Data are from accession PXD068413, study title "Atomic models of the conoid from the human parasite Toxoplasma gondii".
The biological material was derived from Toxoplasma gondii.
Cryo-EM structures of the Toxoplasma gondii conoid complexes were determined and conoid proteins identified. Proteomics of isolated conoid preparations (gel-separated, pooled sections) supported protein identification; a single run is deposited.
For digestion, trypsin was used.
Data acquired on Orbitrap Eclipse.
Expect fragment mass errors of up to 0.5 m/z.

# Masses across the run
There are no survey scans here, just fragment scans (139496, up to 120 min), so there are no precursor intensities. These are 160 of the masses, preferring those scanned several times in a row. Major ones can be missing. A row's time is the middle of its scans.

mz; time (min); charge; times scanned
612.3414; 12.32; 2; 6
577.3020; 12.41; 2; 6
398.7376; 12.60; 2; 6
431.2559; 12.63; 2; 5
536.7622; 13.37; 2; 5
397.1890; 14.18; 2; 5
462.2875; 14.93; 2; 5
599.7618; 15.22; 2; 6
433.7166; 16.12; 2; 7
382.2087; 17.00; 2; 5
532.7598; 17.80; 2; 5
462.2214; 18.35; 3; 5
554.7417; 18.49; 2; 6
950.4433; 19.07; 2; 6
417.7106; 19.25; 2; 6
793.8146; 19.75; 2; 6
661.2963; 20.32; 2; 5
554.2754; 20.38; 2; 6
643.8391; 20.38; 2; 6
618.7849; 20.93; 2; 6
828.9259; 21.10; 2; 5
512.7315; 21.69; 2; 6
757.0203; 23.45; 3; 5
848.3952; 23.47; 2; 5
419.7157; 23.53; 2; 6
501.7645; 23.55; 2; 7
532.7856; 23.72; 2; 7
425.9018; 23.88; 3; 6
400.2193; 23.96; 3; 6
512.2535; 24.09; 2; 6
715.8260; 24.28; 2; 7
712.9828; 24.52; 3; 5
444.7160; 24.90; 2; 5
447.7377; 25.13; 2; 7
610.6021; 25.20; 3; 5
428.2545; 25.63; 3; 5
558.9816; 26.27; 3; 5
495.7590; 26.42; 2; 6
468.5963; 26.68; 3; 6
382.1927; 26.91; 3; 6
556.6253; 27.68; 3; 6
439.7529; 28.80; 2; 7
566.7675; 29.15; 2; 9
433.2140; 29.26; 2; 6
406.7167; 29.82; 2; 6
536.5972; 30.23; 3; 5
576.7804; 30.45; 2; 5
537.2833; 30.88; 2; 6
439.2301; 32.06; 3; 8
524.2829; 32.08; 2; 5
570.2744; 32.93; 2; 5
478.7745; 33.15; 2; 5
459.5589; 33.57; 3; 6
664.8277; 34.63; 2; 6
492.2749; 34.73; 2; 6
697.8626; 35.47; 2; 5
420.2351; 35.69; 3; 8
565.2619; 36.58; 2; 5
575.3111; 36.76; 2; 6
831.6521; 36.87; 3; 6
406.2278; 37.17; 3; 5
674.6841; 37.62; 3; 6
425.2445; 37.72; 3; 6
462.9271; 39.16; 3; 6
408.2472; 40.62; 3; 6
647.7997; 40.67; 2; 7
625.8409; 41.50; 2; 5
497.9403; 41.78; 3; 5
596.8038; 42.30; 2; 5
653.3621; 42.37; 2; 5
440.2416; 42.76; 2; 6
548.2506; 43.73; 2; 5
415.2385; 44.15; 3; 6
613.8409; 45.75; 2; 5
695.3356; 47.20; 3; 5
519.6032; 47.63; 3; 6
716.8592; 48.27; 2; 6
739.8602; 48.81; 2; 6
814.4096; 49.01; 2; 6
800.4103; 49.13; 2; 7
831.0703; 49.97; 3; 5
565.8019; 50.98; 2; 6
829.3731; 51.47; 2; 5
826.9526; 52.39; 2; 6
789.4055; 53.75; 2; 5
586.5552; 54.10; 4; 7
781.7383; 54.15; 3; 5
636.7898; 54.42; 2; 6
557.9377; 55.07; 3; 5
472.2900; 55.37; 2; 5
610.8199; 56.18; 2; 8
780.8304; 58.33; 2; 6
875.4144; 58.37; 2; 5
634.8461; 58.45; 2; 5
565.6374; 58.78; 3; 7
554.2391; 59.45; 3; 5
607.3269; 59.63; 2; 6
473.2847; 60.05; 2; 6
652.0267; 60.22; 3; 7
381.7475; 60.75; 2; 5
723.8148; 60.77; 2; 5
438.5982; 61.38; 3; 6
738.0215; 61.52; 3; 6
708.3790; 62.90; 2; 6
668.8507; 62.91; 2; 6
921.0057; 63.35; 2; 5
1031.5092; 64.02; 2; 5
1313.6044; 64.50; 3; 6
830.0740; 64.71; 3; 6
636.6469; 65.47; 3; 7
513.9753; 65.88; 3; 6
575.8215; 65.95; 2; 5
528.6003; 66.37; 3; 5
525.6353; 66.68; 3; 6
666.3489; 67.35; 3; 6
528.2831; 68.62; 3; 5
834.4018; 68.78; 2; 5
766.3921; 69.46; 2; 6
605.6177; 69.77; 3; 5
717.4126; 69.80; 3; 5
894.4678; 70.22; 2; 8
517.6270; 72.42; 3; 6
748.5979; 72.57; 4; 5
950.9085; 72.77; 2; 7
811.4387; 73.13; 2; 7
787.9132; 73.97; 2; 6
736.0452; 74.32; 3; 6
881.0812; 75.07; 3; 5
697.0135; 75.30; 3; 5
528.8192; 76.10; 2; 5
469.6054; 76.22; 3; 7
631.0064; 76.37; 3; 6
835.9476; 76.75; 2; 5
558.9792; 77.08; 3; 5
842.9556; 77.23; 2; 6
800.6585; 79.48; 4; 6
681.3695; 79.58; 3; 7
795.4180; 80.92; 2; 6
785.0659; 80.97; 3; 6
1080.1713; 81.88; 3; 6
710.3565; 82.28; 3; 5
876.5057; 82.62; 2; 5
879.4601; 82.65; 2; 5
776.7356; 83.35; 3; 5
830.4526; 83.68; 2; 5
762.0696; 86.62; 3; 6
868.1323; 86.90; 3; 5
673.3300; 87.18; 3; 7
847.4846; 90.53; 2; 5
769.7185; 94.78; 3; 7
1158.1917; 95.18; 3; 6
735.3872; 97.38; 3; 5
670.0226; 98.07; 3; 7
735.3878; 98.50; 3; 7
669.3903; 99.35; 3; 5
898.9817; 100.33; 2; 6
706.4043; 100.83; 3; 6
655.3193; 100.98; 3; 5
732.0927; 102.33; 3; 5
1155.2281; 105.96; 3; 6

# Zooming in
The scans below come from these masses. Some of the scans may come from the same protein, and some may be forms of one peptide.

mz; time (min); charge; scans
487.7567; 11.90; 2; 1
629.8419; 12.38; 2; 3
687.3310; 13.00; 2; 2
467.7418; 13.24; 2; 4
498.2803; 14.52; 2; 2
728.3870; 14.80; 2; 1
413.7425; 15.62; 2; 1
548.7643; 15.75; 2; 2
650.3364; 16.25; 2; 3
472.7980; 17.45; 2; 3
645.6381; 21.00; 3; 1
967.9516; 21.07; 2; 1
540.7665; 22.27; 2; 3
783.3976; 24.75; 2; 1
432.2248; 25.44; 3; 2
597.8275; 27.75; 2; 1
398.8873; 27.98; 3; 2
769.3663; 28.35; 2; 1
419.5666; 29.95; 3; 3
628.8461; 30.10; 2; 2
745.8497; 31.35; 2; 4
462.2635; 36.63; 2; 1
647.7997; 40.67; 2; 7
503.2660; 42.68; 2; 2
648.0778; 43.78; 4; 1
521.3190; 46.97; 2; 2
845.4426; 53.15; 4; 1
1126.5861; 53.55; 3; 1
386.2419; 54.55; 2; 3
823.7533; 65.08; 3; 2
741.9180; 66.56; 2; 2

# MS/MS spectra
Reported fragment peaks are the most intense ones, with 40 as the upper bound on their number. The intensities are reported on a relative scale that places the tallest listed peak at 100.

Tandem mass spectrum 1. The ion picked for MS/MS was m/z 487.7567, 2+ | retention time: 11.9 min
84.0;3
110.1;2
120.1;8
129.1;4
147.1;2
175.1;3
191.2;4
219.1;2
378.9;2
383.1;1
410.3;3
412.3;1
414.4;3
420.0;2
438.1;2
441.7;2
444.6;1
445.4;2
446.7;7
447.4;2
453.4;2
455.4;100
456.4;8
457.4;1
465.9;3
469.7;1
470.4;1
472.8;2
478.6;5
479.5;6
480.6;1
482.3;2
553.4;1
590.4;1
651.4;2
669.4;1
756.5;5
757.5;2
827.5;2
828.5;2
Peak identities:
mz,ion
129.1,y1-H2O
147.1,y1
191.2,a2
219.1,b2
414.4,y8^2+
756.5,y7
757.5,y7 13C
Leading candidate: FASSHAVQK
Estimated confidence: 80%
Not ruled out: something unlisted [20%]
Source protein: Uncharacterized protein (TGME49_255160, S8F0C2), if the peptide is right

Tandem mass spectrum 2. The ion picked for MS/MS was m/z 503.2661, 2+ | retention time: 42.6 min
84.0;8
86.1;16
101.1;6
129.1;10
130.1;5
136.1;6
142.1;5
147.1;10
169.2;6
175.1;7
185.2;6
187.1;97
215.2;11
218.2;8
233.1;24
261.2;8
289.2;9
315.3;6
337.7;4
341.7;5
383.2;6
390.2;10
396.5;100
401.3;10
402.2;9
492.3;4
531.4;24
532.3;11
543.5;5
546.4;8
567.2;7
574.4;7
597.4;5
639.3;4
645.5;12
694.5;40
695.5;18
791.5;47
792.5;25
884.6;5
Peak identities:
mz,ion
86.1,Imm-L/I
129.1,y1-H2O
136.1,Imm-Y
147.1,y1
187.1,a2
215.2,b2
218.2,y2
289.2,y3
396.5,y7^2+
531.4,y5
532.3,y5 13C
694.5,y6
695.5,y6 13C
791.5,y7
792.5,y7 13C
Leading candidate: DVPYELAAK
Estimated confidence: 99%
Source protein: Rab11b (TGME49_320480, A0A125YTY7)

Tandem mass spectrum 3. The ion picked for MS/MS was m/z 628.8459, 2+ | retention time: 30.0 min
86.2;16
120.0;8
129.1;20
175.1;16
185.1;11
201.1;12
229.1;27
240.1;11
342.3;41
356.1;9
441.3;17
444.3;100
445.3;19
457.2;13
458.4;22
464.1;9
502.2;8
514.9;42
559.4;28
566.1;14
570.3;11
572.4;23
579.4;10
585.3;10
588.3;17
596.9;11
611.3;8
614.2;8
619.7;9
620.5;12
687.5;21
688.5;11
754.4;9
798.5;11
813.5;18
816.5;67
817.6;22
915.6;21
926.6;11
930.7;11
Peak identities:
mz,ion
175.1,y1
201.1,a2
229.1,b2
342.3,b3
441.3,b4
444.3,y4
445.3,y4 13C
458.4,y8^2+
514.9,y9^2+
559.4,y5
570.3,b5
572.4,y10^2+
687.5,y6
688.5,y6 13C
798.5,y7-H2O
813.5,b7
816.5,y7
817.6,y7 13C
915.6,y8
Leading candidate: LDLVEKDPTAR
Estimated confidence: 99%
Source protein: Rab11b (TGME49_320480, A0A125YTY7)

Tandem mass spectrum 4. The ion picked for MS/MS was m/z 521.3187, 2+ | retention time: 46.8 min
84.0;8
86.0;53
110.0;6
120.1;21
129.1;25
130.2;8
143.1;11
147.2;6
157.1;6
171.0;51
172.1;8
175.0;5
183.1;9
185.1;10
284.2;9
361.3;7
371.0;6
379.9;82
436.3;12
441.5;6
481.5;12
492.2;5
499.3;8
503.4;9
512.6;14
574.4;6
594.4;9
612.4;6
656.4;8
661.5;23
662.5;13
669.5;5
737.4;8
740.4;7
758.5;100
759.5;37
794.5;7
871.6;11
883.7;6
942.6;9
Peak identities:
mz,ion
86.0,Imm-L/I
129.1,y1-H2O
143.1,a2
147.2,y1
171.0,b2
284.2,b3
361.3,y3
379.9,y8^2+
436.3,y9^2+
503.4,y5
512.6,parent-H2O^2+
574.4,y6
661.5,y7
662.5,y7 13C
740.4,y8-H2O
758.5,y8
759.5,y8 13C
871.6,y9
942.6,y10
Leading candidate: VALPSAAATLK
Estimated confidence: 99%
Source protein: Uncharacterized protein (TGME49_255160, S8F0C2)

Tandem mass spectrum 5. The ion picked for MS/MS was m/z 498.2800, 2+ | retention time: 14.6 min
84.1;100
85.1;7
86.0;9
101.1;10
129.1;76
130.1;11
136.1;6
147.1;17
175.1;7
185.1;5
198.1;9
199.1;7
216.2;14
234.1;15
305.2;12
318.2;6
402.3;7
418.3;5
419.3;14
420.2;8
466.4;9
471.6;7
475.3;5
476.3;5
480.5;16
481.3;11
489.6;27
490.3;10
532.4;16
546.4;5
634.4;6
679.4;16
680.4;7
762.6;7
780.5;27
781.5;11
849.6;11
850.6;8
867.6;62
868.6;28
Peak identities:
mz,ion
86.0,Imm-L/I
101.1,a1
129.1,y1-H2O
147.1,y1
198.1,b2-H2O
216.2,b2
234.1,y2
305.2,y3
402.3,y4-NH3
419.3,y4
489.6,parent-H2O^2+
532.4,y5
679.4,y6
680.4,y6 13C
780.5,y7
781.5,y7 13C
849.6,b8
867.6,y8
868.6,y8 13C
Leading candidate: KSTFLNASK
Estimated confidence: 99%
Source protein: Rab11b (TGME49_320480, A0A125YTY7)

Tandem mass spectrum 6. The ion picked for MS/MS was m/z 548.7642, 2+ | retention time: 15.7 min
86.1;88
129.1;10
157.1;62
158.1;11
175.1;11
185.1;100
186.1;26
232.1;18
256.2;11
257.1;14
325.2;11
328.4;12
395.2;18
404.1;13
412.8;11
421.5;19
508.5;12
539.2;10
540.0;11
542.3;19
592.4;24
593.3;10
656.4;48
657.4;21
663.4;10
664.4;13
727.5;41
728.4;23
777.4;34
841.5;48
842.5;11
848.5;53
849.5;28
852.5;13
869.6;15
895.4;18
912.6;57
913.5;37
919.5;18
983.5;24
Peak identities:
mz,ion
157.1,a2
175.1,y1
185.1,b2
232.1,y2
256.2,b3
395.2,y3
421.5,y7^2+
540.0,parent-H2O^2+
542.3,y4
656.4,y5
657.4,y5 13C
727.5,y6
728.4,y6 13C
841.5,y7
842.5,y7 13C
848.5,b8-NH3
849.5,b8-NH3 13C
895.4,y8-NH3
912.6,y8
913.5,y8 13C
983.5,y9
Leading candidate: LAANANM(ox)YGR
Estimated confidence: 99%
Source protein: Rab11b (TGME49_320480, A0A125YTY7)

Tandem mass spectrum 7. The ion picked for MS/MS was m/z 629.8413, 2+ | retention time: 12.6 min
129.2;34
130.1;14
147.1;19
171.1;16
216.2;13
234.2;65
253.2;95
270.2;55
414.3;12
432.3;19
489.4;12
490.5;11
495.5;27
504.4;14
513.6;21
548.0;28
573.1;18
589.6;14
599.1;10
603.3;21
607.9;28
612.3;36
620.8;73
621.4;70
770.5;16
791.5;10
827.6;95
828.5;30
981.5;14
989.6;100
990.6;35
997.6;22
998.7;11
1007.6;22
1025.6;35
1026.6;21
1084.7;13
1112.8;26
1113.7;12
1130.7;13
Peak identities:
mz,ion
129.2,y1-H2O
147.1,y1
216.2,y2-H2O
234.2,y2
253.2,b2-NH3
270.2,b2
414.3,y4-H2O or b9^2+
432.3,y4
489.4,y5
495.5,y11^2+
603.3,y7
620.8,parent-H2O^2+
770.5,b8
791.5,y9
827.6,b9
828.5,b9 13C
989.6,y11
990.6,y11 13C
997.6,a11
1007.6,b11-H2O
1025.6,b11
1026.6,b11 13C
1084.7,a12
1112.8,b12
1113.7,b12 13C
Leading candidate: LRPTTSGGGPTSK
Estimated confidence: 99%
Source protein: Uncharacterized protein (TGME49_255160, S8F0C2)

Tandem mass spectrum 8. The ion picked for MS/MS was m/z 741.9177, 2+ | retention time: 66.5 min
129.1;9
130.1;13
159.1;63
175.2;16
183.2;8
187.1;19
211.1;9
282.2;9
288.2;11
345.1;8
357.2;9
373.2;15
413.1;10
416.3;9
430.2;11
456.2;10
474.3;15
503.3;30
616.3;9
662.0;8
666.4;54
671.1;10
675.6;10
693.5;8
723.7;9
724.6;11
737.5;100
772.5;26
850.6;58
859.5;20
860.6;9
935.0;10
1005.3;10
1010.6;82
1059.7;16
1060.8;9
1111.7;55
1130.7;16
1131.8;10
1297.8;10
Peak identities:
mz,ion
175.2,y1
357.2,y3-H2O
430.2,y9^2+
662.0,y14-H2O^2+
671.1,y14^2+
675.6,y7
693.5,b8-H2O
772.5,y8
859.5,y9
860.6,y9 13C
1059.7,y11
1060.8,y11 13C
1130.7,y12
1131.8,y12 13C
Leading candidate: AAPLASLSPAASALSR
Estimated confidence: 90%
Source protein: Uncharacterized protein (TGME49_271360, S8GJ19)

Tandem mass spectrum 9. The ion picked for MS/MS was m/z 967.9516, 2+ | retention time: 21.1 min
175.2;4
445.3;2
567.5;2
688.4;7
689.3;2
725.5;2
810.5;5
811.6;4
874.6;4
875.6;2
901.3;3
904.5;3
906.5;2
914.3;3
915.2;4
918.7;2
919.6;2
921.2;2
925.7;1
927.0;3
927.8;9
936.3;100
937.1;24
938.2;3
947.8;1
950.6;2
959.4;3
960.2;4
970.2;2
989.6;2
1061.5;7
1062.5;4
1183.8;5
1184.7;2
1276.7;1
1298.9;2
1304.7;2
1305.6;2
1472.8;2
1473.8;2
Peak identities:
mz,ion
445.3,b4
688.4,b6
689.3,b6 13C
874.6,y8
875.6,y8 13C
1061.5,b10
1062.5,b10 13C
1304.7,b13
1305.6,b13 13C
Leading candidate: SSNRQDSGNDATAPVM(ox)LR
Estimated confidence: 90%
Source protein: Uncharacterized protein (TGME49_255160, S8F0C2)

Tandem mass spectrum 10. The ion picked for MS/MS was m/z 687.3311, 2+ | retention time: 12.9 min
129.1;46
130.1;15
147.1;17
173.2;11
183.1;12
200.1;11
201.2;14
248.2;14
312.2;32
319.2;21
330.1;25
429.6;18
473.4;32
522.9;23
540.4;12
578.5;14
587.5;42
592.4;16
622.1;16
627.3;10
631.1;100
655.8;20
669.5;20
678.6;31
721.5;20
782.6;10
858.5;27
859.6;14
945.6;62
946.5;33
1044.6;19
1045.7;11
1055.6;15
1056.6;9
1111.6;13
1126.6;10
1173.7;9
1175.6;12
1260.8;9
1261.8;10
Peak identities:
mz,ion
129.1,y1-H2O
147.1,y1
173.2,a2
183.1,b2-H2O
201.2,b2
248.2,y2
312.2,b3-H2O
319.2,y3
330.1,b3
473.4,y9^2+ or y5-H2O
522.9,y10^2+
578.5,y11-H2O^2+
587.5,y11^2+
592.4,y6
622.1,y12-H2O^2+
631.1,y12^2+
678.6,parent-H2O^2+
721.5,y7
782.6,b7
858.5,y8
859.6,y8 13C
945.6,y9
946.5,y9 13C
1044.6,y10
1045.7,y10 13C
1055.6,b10
1056.6,b10 13C
1126.6,b11
1173.7,y11
1260.8,y12
Leading candidate: ISEVSHETGDATK
Estimated confidence: 99%
Source protein: Uncharacterized protein (TGME49_255160, S8F0C2)

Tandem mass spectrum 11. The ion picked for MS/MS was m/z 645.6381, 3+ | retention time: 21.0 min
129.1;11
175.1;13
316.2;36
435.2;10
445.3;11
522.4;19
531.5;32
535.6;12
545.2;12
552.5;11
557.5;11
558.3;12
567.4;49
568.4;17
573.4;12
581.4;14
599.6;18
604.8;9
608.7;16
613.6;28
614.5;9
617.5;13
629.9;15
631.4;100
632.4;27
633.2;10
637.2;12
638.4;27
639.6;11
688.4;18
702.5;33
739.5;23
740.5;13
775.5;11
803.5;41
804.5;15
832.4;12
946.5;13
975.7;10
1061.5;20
Same neutral mass as scan 9, in a different charge state and at about the same time. Shared peaks include scan 9's b4, b6 and b10.
Peak identities:
mz,ion
175.1,y1 or b2
316.2,y5^2+
435.2,y3
445.3,b4
522.4,b10-H2O^2+
531.5,b10^2+
552.5,y10^2+
573.4,b5
617.5,b12^2+
631.4,y5
632.4,y5 13C
688.4,b6
702.5,y6
775.5,b7
803.5,y7
804.5,y7 13C
832.4,b8
946.5,b9
1061.5,b10
Leading candidate: SSNRQDSGNDATAPVM(ox)LR
Estimated confidence: 99%
Source protein: Uncharacterized protein (TGME49_255160, S8F0C2)

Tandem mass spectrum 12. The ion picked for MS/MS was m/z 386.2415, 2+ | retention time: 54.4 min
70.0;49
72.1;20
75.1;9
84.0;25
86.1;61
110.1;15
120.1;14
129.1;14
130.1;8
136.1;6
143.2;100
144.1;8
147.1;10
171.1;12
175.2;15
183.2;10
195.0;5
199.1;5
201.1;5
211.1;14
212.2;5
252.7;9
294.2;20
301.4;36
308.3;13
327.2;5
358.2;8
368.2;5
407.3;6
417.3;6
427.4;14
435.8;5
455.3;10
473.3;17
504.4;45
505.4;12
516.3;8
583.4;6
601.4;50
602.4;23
Peak identities: none
Leading candidate: not identified

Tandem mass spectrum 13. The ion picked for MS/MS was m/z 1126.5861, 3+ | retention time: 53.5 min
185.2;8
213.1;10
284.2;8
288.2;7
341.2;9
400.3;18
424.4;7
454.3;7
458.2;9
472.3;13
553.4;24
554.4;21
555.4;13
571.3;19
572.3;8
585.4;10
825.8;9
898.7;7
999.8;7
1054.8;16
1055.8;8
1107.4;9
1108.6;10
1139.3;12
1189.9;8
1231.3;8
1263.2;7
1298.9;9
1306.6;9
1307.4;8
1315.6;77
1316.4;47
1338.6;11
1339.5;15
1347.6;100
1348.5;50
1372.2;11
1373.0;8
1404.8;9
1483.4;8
Peak identities:
mz,ion
185.2,a2
213.1,b2
284.2,b3
400.3,y4
472.3,a5
571.3,b6
572.3,b6 13C
585.4,y6
898.7,y27^3+
1054.8,y10
1055.8,y10 13C
1139.3,y23^2+
1189.9,y24^2+
1263.2,y25^2+
1298.9,y26^2+
1315.6,b14
1347.6,y27^2+
Leading candidate: LVAESALPAFTGASAVGGQPHM(ox)VDKVNQGKPAGR selected as M+1
Estimated confidence: 80%
Not ruled out: LVAESALPAFTGASAVGGQPHM(ox)VDKVN(deam)QGKPAGR [5%]; something unlisted [15%]
Source protein: Uncharacterized protein (TGME49_255160, S8F0C2)

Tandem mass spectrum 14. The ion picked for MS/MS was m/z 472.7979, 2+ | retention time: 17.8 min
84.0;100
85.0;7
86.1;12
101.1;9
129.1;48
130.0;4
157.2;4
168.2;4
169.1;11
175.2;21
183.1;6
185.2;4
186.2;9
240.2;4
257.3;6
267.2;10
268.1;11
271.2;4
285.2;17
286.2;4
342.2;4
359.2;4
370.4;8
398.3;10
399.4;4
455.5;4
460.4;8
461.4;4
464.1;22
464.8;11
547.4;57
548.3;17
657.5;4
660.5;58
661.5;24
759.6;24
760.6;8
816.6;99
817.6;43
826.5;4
Peak identities:
mz,ion
86.1,Imm-L/I
101.1,a1
157.2,y1-H2O
168.2,b2-H2O
169.1,b2-NH3
175.2,y1
186.2,b2
257.3,a3
267.2,b3-H2O
268.1,b3-NH3
271.2,y2-NH3
285.2,b3
342.2,y3-NH3
359.2,y3
370.4,a4
398.3,b4
399.4,b4 13C
460.4,y4
464.1,parent-H2O^2+
547.4,y5
548.3,y5 13C
657.5,b7
660.5,y6
661.5,y6 13C
759.6,y7
760.6,y7 13C
816.6,y8
817.6,y8 13C
Leading candidate: KGVISTAIR
Estimated confidence: 99%
Source protein: Uncharacterized protein (TGME49_255160, S8F0C2)

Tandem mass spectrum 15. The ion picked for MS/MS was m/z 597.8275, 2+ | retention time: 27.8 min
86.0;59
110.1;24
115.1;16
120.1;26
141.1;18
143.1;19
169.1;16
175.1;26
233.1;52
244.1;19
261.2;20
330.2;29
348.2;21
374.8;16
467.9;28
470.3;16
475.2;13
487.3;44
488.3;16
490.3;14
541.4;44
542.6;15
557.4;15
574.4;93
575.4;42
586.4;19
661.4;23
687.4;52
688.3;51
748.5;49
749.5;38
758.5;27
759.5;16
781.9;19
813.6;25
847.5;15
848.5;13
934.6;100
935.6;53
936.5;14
Peak identities:
mz,ion
120.1,Imm-F
175.1,y1
233.1,a2
261.2,b2
330.2,b3-H2O
348.2,b3
374.8,y7^2+
467.9,y9^2+
475.2,y4
541.4,y10^2+
557.4,y5-NH3
574.4,y5
575.4,y5 13C
661.4,y6
748.5,y7
847.5,y8
934.6,y9
935.6,y9 13C
Leading candidate: IFSVSSVGKDR
Estimated confidence: 99%
Source protein: Uncharacterized protein (TGME49_255160, S8F0C2)

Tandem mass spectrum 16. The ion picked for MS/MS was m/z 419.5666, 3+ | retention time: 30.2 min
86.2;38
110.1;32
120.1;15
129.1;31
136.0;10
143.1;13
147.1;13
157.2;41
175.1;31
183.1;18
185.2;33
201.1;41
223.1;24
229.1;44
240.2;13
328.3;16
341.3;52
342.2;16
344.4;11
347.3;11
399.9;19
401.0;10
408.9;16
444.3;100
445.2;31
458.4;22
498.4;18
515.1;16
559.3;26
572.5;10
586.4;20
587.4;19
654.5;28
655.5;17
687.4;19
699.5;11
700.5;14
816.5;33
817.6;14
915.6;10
Same neutral mass as scan 3, at another charge and at about the same time. Shared peaks include that scan's y4, y5, y6, y7, y8, y8^2+, y9^2+ and y10^2+.
Peak identities:
mz,ion
86.2,Imm-L/I
157.2,y1-H2O
175.1,y1
201.1,a2
229.1,b2
344.4,y6^2+
347.3,y3
399.9,y7-H2O^2+
408.9,y7^2+
444.3,y4
445.2,y4 13C
458.4,y8^2+
515.1,y9^2+
559.3,y5
572.5,y10^2+
687.4,y6
816.5,y7
817.6,y7 13C
915.6,y8
Leading candidate: LDLVEKDPTAR
Estimated confidence: 99%
Source protein: Rab11b (TGME49_320480, A0A125YTY7)

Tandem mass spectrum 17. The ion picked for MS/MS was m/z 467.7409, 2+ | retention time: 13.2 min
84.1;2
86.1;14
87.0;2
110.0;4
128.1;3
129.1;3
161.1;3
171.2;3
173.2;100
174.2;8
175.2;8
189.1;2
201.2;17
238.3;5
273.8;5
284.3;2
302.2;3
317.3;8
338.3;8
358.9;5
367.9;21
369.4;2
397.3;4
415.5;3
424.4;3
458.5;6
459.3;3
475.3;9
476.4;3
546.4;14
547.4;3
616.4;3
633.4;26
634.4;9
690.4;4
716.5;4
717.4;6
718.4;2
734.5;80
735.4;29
Peak identities:
mz,ion
86.1,Imm-L/I
173.2,a2
175.2,y1
201.2,b2
273.8,y4^2+
284.3,b3-H2O
302.2,b3
317.3,y5^2+
338.3,y2
367.9,y6^2+
424.4,y7^2+
475.3,y3
476.4,y3 13C
546.4,y4
547.4,y4 13C
616.4,y5-NH3
633.4,y5
634.4,y5 13C
716.5,y6-H2O
717.4,y6-NH3
718.4,y6-NH3 13C
734.5,y6
735.4,y6 13C
Leading candidate: SITSAHYR
Estimated confidence: 99%
Source protein: Rab11b (TGME49_320480, A0A125YTY7)

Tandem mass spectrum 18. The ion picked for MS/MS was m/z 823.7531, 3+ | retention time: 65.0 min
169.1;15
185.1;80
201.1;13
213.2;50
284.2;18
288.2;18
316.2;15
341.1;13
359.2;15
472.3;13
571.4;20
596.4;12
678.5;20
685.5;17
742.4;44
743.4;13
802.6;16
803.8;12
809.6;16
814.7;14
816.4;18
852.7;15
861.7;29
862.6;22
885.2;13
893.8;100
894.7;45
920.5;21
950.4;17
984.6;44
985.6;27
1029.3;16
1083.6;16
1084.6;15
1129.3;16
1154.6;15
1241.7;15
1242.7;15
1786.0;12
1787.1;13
Peak identities:
mz,ion
185.1,a2
213.2,b2
284.2,b3
472.3,a5
571.4,b6
596.4,y18^3+
685.5,y14^2+
742.4,y6
809.6,y16^2+
852.7,b9
893.8,y18^2+
950.4,y19^2+
984.6,y9
1029.3,y21^2+
1083.6,y10
1129.3,y23^2+
1154.6,y11
1241.7,y12
1786.0,y18
1787.1,y18 13C
Leading candidate: LVAESALPAFTGASAVGGQPHM(ox)VDK
Estimated confidence: 99%
Source protein: Uncharacterized protein (TGME49_255160, S8F0C2)

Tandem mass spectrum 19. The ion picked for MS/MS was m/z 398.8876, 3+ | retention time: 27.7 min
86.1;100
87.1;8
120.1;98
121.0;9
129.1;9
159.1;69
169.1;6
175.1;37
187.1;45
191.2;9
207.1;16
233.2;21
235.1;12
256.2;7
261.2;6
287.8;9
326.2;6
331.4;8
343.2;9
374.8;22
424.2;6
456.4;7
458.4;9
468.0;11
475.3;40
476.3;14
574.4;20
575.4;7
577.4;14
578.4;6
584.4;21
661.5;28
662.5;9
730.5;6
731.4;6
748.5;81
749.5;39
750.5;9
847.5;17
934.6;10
The same neutral mass as scan 15, at another charge and at about the same time. The peaks in common include that scan's y4, y5, y6, y7, y7^2+, y8, y9 and y9^2+.
Peak identities:
mz,ion
86.1,Imm-L/I
120.1,Imm-F
175.1,y1
233.2,a2
261.2,b2
287.8,y5^2+
331.4,y6^2+
374.8,y7^2+
424.2,y8^2+
468.0,y9^2+
475.3,y4
476.3,y4 13C
574.4,y5
575.4,y5 13C
661.5,y6
662.5,y6 13C
730.5,y7-H2O
731.4,y7-NH3
748.5,y7
749.5,y7 13C
847.5,y8
934.6,y9
Leading candidate: IFSVSSVGKDR
Estimated confidence: 99%
Source protein: Uncharacterized protein (TGME49_255160, S8F0C2)

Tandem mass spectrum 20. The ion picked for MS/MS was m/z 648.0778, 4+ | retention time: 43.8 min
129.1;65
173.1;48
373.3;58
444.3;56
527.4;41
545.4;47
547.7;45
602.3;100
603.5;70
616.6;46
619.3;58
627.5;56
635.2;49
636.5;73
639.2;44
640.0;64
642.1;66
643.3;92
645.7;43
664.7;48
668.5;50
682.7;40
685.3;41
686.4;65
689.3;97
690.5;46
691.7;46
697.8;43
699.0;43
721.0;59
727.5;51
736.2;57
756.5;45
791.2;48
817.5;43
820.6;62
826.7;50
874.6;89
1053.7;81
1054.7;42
Peak identities:
mz,ion
173.1,a2
373.3,y3
444.3,y4
545.4,y5
602.3,y6
689.3,y7
690.5,y7 13C
817.5,y9
874.6,y10
Leading candidate: ISEVSHETGDATKFNVGGASGTAVVR
Estimated confidence: 90%
Source protein: Uncharacterized protein (TGME49_255160, S8F0C2)

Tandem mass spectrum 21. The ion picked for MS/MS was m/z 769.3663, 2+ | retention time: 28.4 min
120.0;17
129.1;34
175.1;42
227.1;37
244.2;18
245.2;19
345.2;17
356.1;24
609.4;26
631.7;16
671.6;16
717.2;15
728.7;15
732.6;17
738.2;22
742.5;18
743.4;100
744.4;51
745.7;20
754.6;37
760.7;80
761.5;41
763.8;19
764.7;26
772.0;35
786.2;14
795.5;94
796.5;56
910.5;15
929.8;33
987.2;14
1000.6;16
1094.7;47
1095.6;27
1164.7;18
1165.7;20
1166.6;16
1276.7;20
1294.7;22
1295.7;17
Peak identities:
mz,ion
175.1,y1
227.1,b2-NH3
244.2,b2
245.2,y2-NH3
345.2,a3
609.4,y5
743.4,b7
744.4,b7 13C
760.7,parent-H2O^2+
795.5,y7
796.5,y7 13C
910.5,y8
1094.7,y10
1095.6,y10 13C
1165.7,y11
1166.6,y11 13C
1276.7,b12
1294.7,y12
1295.7,y12 13C
Leading candidate: SREAPSDGESFLSR
Estimated confidence: 99%
Source protein: Uncharacterized protein (TGME49_255160, S8F0C2)

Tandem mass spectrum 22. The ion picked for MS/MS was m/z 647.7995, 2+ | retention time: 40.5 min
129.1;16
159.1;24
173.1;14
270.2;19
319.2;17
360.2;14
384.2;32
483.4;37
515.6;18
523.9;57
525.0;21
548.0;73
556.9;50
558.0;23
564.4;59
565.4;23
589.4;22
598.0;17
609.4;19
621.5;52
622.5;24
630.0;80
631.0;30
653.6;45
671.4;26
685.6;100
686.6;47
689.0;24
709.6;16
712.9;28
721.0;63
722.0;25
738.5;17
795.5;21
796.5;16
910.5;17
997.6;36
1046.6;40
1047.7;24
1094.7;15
Compared with scan 21, this peptide measures about 243.13 Da lighter. Shared peaks include scan 21's y5, y7, y8 and y10.
Peak identities:
mz,ion
173.1,a2
270.2,a3
548.0,y10^2+
609.4,y5
738.5,y6
795.5,y7
910.5,y8
997.6,y9
1094.7,y10
Leading candidate: EAPSDGESFLSR
Estimated confidence: 99%
Source protein: Uncharacterized protein (TGME49_255160, S8F0C2)

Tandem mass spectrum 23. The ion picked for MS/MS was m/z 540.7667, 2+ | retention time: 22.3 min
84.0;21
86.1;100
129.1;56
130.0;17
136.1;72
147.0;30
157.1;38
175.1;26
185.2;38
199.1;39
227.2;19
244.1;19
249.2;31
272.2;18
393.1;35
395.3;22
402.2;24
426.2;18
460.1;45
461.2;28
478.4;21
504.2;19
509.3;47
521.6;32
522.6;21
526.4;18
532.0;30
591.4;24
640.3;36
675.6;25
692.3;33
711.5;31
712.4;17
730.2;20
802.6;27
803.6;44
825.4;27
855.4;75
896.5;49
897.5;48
Against scan 6, the neutral mass is about 15.99 Da lighter. The peaks in common include that scan's b2, y1 and y3. Moved by the same mass: that scan's y4 to 526.4, y5 to 640.3, y6 to 711.5, y7 to 825.4, y8 to 896.5.
Peak identities:
mz,ion
136.1,Imm-Y
157.1,a2
175.1,y1
185.2,b2
395.3,y3
526.4,y4
532.0,parent-H2O^2+
640.3,y5
711.5,y6
712.4,y6 13C
825.4,y7
896.5,y8
Leading candidate: LAANANMYGR
Estimated confidence: 99%
Source protein: Rab11b (TGME49_320480, A0A125YTY7)

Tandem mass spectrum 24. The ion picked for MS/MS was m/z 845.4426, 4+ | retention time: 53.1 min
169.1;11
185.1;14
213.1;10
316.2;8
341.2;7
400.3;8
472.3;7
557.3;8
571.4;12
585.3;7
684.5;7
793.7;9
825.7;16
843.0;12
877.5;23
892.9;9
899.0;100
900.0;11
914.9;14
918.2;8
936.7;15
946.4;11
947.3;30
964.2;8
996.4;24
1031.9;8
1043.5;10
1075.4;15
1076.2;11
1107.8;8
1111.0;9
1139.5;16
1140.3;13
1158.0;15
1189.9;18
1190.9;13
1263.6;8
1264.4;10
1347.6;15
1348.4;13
Peak identities:
mz,ion
185.1,a2
213.1,b2
400.3,y4
472.3,a5
571.4,b6
684.5,b7
793.7,y24^3+
825.7,y15^2+
918.2,y17^2+
946.4,y18^2+
996.4,y19^2+
1075.4,y21^2+
1111.0,y22^2+
1139.5,y23^2+
1189.9,y24^2+
1263.6,y25^2+
1347.6,y27^2+
Leading candidate: LVAESALPAFTGASAVGGQPHM(ox)VDKVNQGKPAGR selected as M+2
Estimated confidence: 35%
Not ruled out: LVAESALPAFTGASAVGGQPHM(ox)VDKVN(deam)QGKPAGR selected as M+1 [30%]; LVAESALPAFTGASAVGGQPHM(ox)VDKVNQ(deam)GKPAGR selected as M+1 [15%]; LVAESALPAFTGASAVGGQ(deam)PHM(ox)VDKVNQGKPAGR selected as M+1 [10%]
Source protein: Uncharacterized protein (TGME49_255160, S8F0C2)

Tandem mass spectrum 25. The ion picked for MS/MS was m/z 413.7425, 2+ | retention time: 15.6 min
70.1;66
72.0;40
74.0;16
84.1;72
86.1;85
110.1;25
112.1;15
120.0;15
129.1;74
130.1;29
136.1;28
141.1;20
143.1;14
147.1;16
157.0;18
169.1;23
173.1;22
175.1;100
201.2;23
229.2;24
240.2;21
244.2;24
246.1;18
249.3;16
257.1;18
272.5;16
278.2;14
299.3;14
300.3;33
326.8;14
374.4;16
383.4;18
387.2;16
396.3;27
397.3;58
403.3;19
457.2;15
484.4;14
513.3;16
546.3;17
Peak identities: none
Leading candidate: no reliable match

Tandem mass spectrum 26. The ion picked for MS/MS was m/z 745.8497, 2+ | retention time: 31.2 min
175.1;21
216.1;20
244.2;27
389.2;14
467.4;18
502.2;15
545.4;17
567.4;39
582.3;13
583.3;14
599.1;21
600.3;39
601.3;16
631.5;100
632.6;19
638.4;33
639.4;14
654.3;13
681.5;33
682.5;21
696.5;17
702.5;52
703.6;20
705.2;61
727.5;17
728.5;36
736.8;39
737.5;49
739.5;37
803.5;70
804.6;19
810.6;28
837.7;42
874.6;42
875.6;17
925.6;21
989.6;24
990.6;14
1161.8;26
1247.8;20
Compared with scan 11, this peptide measures about 444.21 Da lighter. Shared peaks include that scan's y5, y6 and y7. Moved by the same mass: scan 11's b6 to 244.2 (b2 here), b9 to 502.2 (b5 here).
Peak identities:
mz,ion
216.1,a2
244.2,b2
502.2,b5
600.3,b6-NH3
601.3,b6-NH3 13C
631.5,y5
632.6,y5 13C
702.5,y6
703.6,y6 13C
736.8,parent-H2O^2+
803.5,y7
804.6,y7 13C
874.6,y8
875.6,y8 13C
989.6,y9
990.6,y9 13C
1247.8,y12
Leading candidate: QDSGNDATAPVM(ox)LR
Estimated confidence: 99%
Source protein: Uncharacterized protein (TGME49_255160, S8F0C2)

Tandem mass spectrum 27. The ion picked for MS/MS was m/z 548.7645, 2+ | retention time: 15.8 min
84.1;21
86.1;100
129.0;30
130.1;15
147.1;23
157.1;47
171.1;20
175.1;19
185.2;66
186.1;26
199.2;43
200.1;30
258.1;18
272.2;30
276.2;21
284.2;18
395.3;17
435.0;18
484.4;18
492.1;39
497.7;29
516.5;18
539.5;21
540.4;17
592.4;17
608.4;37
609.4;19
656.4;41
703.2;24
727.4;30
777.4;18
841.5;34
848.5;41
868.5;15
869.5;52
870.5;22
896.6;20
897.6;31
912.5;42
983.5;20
Same precursor as scan 6 and at about the same time. The peaks in common include scan 6's b2, y1, y3, y5, y6, y7, y8 and y9.
Peak identities:
mz,ion
157.1,a2
175.1,y1
185.2,b2
395.3,y3
656.4,y5
727.4,y6
841.5,y7
912.5,y8
983.5,y9
Leading candidate: LAANANM(ox)YGR
Estimated confidence: 99%
Source protein: Rab11b (TGME49_320480, A0A125YTY7)

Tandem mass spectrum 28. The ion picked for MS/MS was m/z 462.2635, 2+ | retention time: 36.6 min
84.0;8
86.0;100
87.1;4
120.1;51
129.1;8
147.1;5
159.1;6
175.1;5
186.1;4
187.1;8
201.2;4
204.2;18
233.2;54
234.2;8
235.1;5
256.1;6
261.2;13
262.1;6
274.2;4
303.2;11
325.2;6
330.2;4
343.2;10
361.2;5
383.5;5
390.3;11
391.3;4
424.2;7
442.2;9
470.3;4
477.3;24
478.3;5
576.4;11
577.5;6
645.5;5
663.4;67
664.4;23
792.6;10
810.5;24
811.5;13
Compared with scan 15, this peptide measures about 271.13 Da lighter. Recurring here: scan 15's b2. Moved by the same mass: that scan's y4 to 204.2 (y2 here), y5 to 303.2 (y3 here), y6 to 390.3 (y4 here), y7 to 477.3 (y5 here), y8 to 576.4 (y6 here).
Peak identities:
mz,ion
120.1,Imm-F
129.1,y1-H2O
147.1,y1
186.1,y2-H2O
204.2,y2
233.2,a2
261.2,b2
303.2,y3
330.2,b3-H2O
390.3,y4
391.3,y4 13C
477.3,y5
478.3,y5 13C
576.4,y6
645.5,y7-H2O
663.4,y7
664.4,y7 13C
792.6,y8-H2O
810.5,y8
811.5,y8 13C
Leading candidate: IFSVSSVGK
Estimated confidence: 99%
Source protein: Uncharacterized protein (TGME49_255160, S8F0C2)

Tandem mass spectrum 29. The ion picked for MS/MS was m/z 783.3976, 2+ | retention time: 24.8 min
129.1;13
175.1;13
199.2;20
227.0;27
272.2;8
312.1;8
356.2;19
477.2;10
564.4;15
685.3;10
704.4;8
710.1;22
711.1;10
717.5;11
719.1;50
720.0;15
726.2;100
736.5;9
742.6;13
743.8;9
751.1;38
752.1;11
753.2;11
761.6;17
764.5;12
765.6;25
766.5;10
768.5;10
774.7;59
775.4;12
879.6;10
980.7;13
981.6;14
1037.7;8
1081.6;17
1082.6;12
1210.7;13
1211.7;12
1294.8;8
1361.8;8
Peak identities:
mz,ion
175.1,y1
272.2,b2
312.1,b3-NH3
477.2,y4
717.5,b7
726.2,y14^2+
736.5,y7
774.7,parent-H2O^2+
1037.7,y10
1294.8,y13
Leading candidate: DRGLSSTLSATSQSR
Estimated confidence: 99%
Source protein: Uncharacterized protein (TGME49_255160, S8F0C2)

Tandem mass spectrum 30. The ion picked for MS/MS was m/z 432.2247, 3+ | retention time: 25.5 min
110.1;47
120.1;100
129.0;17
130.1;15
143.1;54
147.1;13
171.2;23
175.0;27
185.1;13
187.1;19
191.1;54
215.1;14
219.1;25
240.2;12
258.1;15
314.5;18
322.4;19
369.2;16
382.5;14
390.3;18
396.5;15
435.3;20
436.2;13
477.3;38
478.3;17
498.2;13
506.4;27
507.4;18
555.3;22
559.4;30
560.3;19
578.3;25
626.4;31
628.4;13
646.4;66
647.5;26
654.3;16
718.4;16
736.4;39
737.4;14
Peak identities:
mz,ion
143.1,a2
171.2,b2
240.2,b3-H2O
258.1,b3
390.3,y3
477.3,y4
559.4,b6
578.3,y5
628.4,b7-H2O
646.4,b7
647.5,b7 13C
718.4,y7-H2O
736.4,y7
737.4,y7 13C
Leading candidate: GLSSTLSATSQSR
Estimated confidence: 99%
Source protein: Uncharacterized protein (TGME49_255160, S8F0C2)

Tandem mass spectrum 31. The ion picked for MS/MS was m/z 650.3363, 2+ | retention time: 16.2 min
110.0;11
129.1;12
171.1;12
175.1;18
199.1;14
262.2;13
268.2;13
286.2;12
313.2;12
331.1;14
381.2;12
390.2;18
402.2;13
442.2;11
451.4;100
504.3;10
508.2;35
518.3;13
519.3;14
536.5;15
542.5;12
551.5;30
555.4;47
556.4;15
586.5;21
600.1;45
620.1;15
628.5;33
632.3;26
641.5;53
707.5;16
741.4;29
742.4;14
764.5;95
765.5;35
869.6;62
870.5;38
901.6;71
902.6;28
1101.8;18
Peak identities:
mz,ion
110.0,Imm-H
171.1,a2
175.1,y1
199.1,b2
268.2,b3-H2O
286.2,b3
381.2,b4-H2O
451.4,y9^2+
508.2,y10^2+
518.3,b5-H2O
519.3,y5
536.5,b5
542.5,y11-H2O^2+
551.5,y11^2+
600.1,y12^2+
641.5,parent-H2O^2+
707.5,y7
764.5,y8
765.5,y8 13C
901.6,y9
902.6,y9 13C
1101.8,y11
Leading candidate: TPSLHGSTGSSIR
Estimated confidence: 99%
Source protein: Uncharacterized protein (TGME49_255160, S8F0C2)

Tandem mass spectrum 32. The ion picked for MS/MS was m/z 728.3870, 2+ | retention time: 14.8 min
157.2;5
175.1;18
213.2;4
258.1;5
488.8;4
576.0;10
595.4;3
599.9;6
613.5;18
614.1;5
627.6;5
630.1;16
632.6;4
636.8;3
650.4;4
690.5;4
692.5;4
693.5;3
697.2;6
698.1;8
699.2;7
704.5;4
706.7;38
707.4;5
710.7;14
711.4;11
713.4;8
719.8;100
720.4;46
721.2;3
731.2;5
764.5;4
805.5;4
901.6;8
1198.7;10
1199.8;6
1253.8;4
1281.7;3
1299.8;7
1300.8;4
Relative to scan 31, this peptide measures about 156.10 Da heavier. Recurring here: that scan's y1, y8, y9 and y12^2+. Moved by the same mass: that scan's b5 to 692.5 (b6 here).
Peak identities:
mz,ion
157.2,y1-H2O
175.1,y1
258.1,b2
576.0,b12-H2O^2+
599.9,y12^2+
650.4,y13^2+
690.5,y7-NH3
692.5,b6
719.8,parent-H2O^2+
764.5,y8
901.6,y9
1198.7,y12
1199.8,y12 13C
1253.8,a13
1299.8,y13
1300.8,y13 13C
Leading candidate: RTPSLHGSTGSSIR
Estimated confidence: 90%
Source protein: Uncharacterized protein (TGME49_255160, S8F0C2)

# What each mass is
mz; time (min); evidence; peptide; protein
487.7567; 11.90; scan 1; FASSHAVQK (uncertain); Uncharacterized protein (S8F0C2), if the peptide is right
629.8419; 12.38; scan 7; LRPTTSGGGPTSK; Uncharacterized protein (S8F0C2)
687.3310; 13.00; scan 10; ISEVSHETGDATK; Uncharacterized protein (S8F0C2)
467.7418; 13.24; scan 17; SITSAHYR; Rab11b (A0A125YTY7)
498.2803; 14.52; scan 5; KSTFLNASK; Rab11b (A0A125YTY7)
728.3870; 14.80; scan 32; RTPSLHGSTGSSIR; Uncharacterized protein (S8F0C2)
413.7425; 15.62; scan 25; no label; -
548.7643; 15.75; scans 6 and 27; LAANANM(ox)YGR; Rab11b (A0A125YTY7)
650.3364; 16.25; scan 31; TPSLHGSTGSSIR; Uncharacterized protein (S8F0C2)
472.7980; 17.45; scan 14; KGVISTAIR; Uncharacterized protein (S8F0C2)
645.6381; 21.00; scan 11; SSNRQDSGNDATAPVM(ox)LR; Uncharacterized protein (S8F0C2)
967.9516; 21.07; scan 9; SSNRQDSGNDATAPVM(ox)LR; Uncharacterized protein (S8F0C2)
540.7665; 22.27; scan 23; LAANANMYGR; Rab11b (A0A125YTY7)
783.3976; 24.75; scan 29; DRGLSSTLSATSQSR; Uncharacterized protein (S8F0C2)
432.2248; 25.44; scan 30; GLSSTLSATSQSR; Uncharacterized protein (S8F0C2)
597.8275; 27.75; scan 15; IFSVSSVGKDR; Uncharacterized protein (S8F0C2)
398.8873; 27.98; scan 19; IFSVSSVGKDR; Uncharacterized protein (S8F0C2)
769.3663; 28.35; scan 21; SREAPSDGESFLSR; Uncharacterized protein (S8F0C2)
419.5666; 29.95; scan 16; LDLVEKDPTAR; Rab11b (A0A125YTY7)
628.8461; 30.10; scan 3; LDLVEKDPTAR; Rab11b (A0A125YTY7)
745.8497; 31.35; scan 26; QDSGNDATAPVM(ox)LR; Uncharacterized protein (S8F0C2)
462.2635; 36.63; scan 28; IFSVSSVGK; Uncharacterized protein (S8F0C2)
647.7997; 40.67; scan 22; EAPSDGESFLSR; Uncharacterized protein (S8F0C2)
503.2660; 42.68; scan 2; DVPYELAAK; Rab11b (A0A125YTY7)
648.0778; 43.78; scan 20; ISEVSHETGDATKFNVGGASGTAVVR; Uncharacterized protein (S8F0C2)
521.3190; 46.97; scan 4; VALPSAAATLK; Uncharacterized protein (S8F0C2)
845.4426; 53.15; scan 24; LVAESALPAFTGASAVGGQPHM(ox)VDKVNQGKPAGR selected as M+2 (uncertain); Uncharacterized protein (S8F0C2)
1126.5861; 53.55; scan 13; LVAESALPAFTGASAVGGQPHM(ox)VDKVNQGKPAGR selected as M+1 (uncertain); Uncharacterized protein (S8F0C2)
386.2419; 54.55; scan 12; no label; -
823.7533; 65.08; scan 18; LVAESALPAFTGASAVGGQPHM(ox)VDK; Uncharacterized protein (S8F0C2)
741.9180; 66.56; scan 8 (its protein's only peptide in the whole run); AAPLASLSPAASALSR; Uncharacterized protein (S8GJ19) (rests on one peptide)

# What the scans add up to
- Scans 2, 3, 5, 6, 16, 17, 23 and 27: 5 peptides of Rab11b (TGME49_320480, A0A125YTY7). These scans cover residues 76-83, 97-105, 127-146 and 208-217 of its 226 residues.
- Scans 4, 7, 9, 10, 11, 13, 14, 15, 18, 19, 20, 21, 22, 24, 26, 28, 29, 30, 31 and 32: 17 peptides of Uncharacterized protein (TGME49_255160, S8F0C2). These scans cover residues 50-63, 68-76, 81-91, 95-108, 125-155, 161-194, 223-246 and 248-273 of its 1159 residues. Scan 1 may belong here too.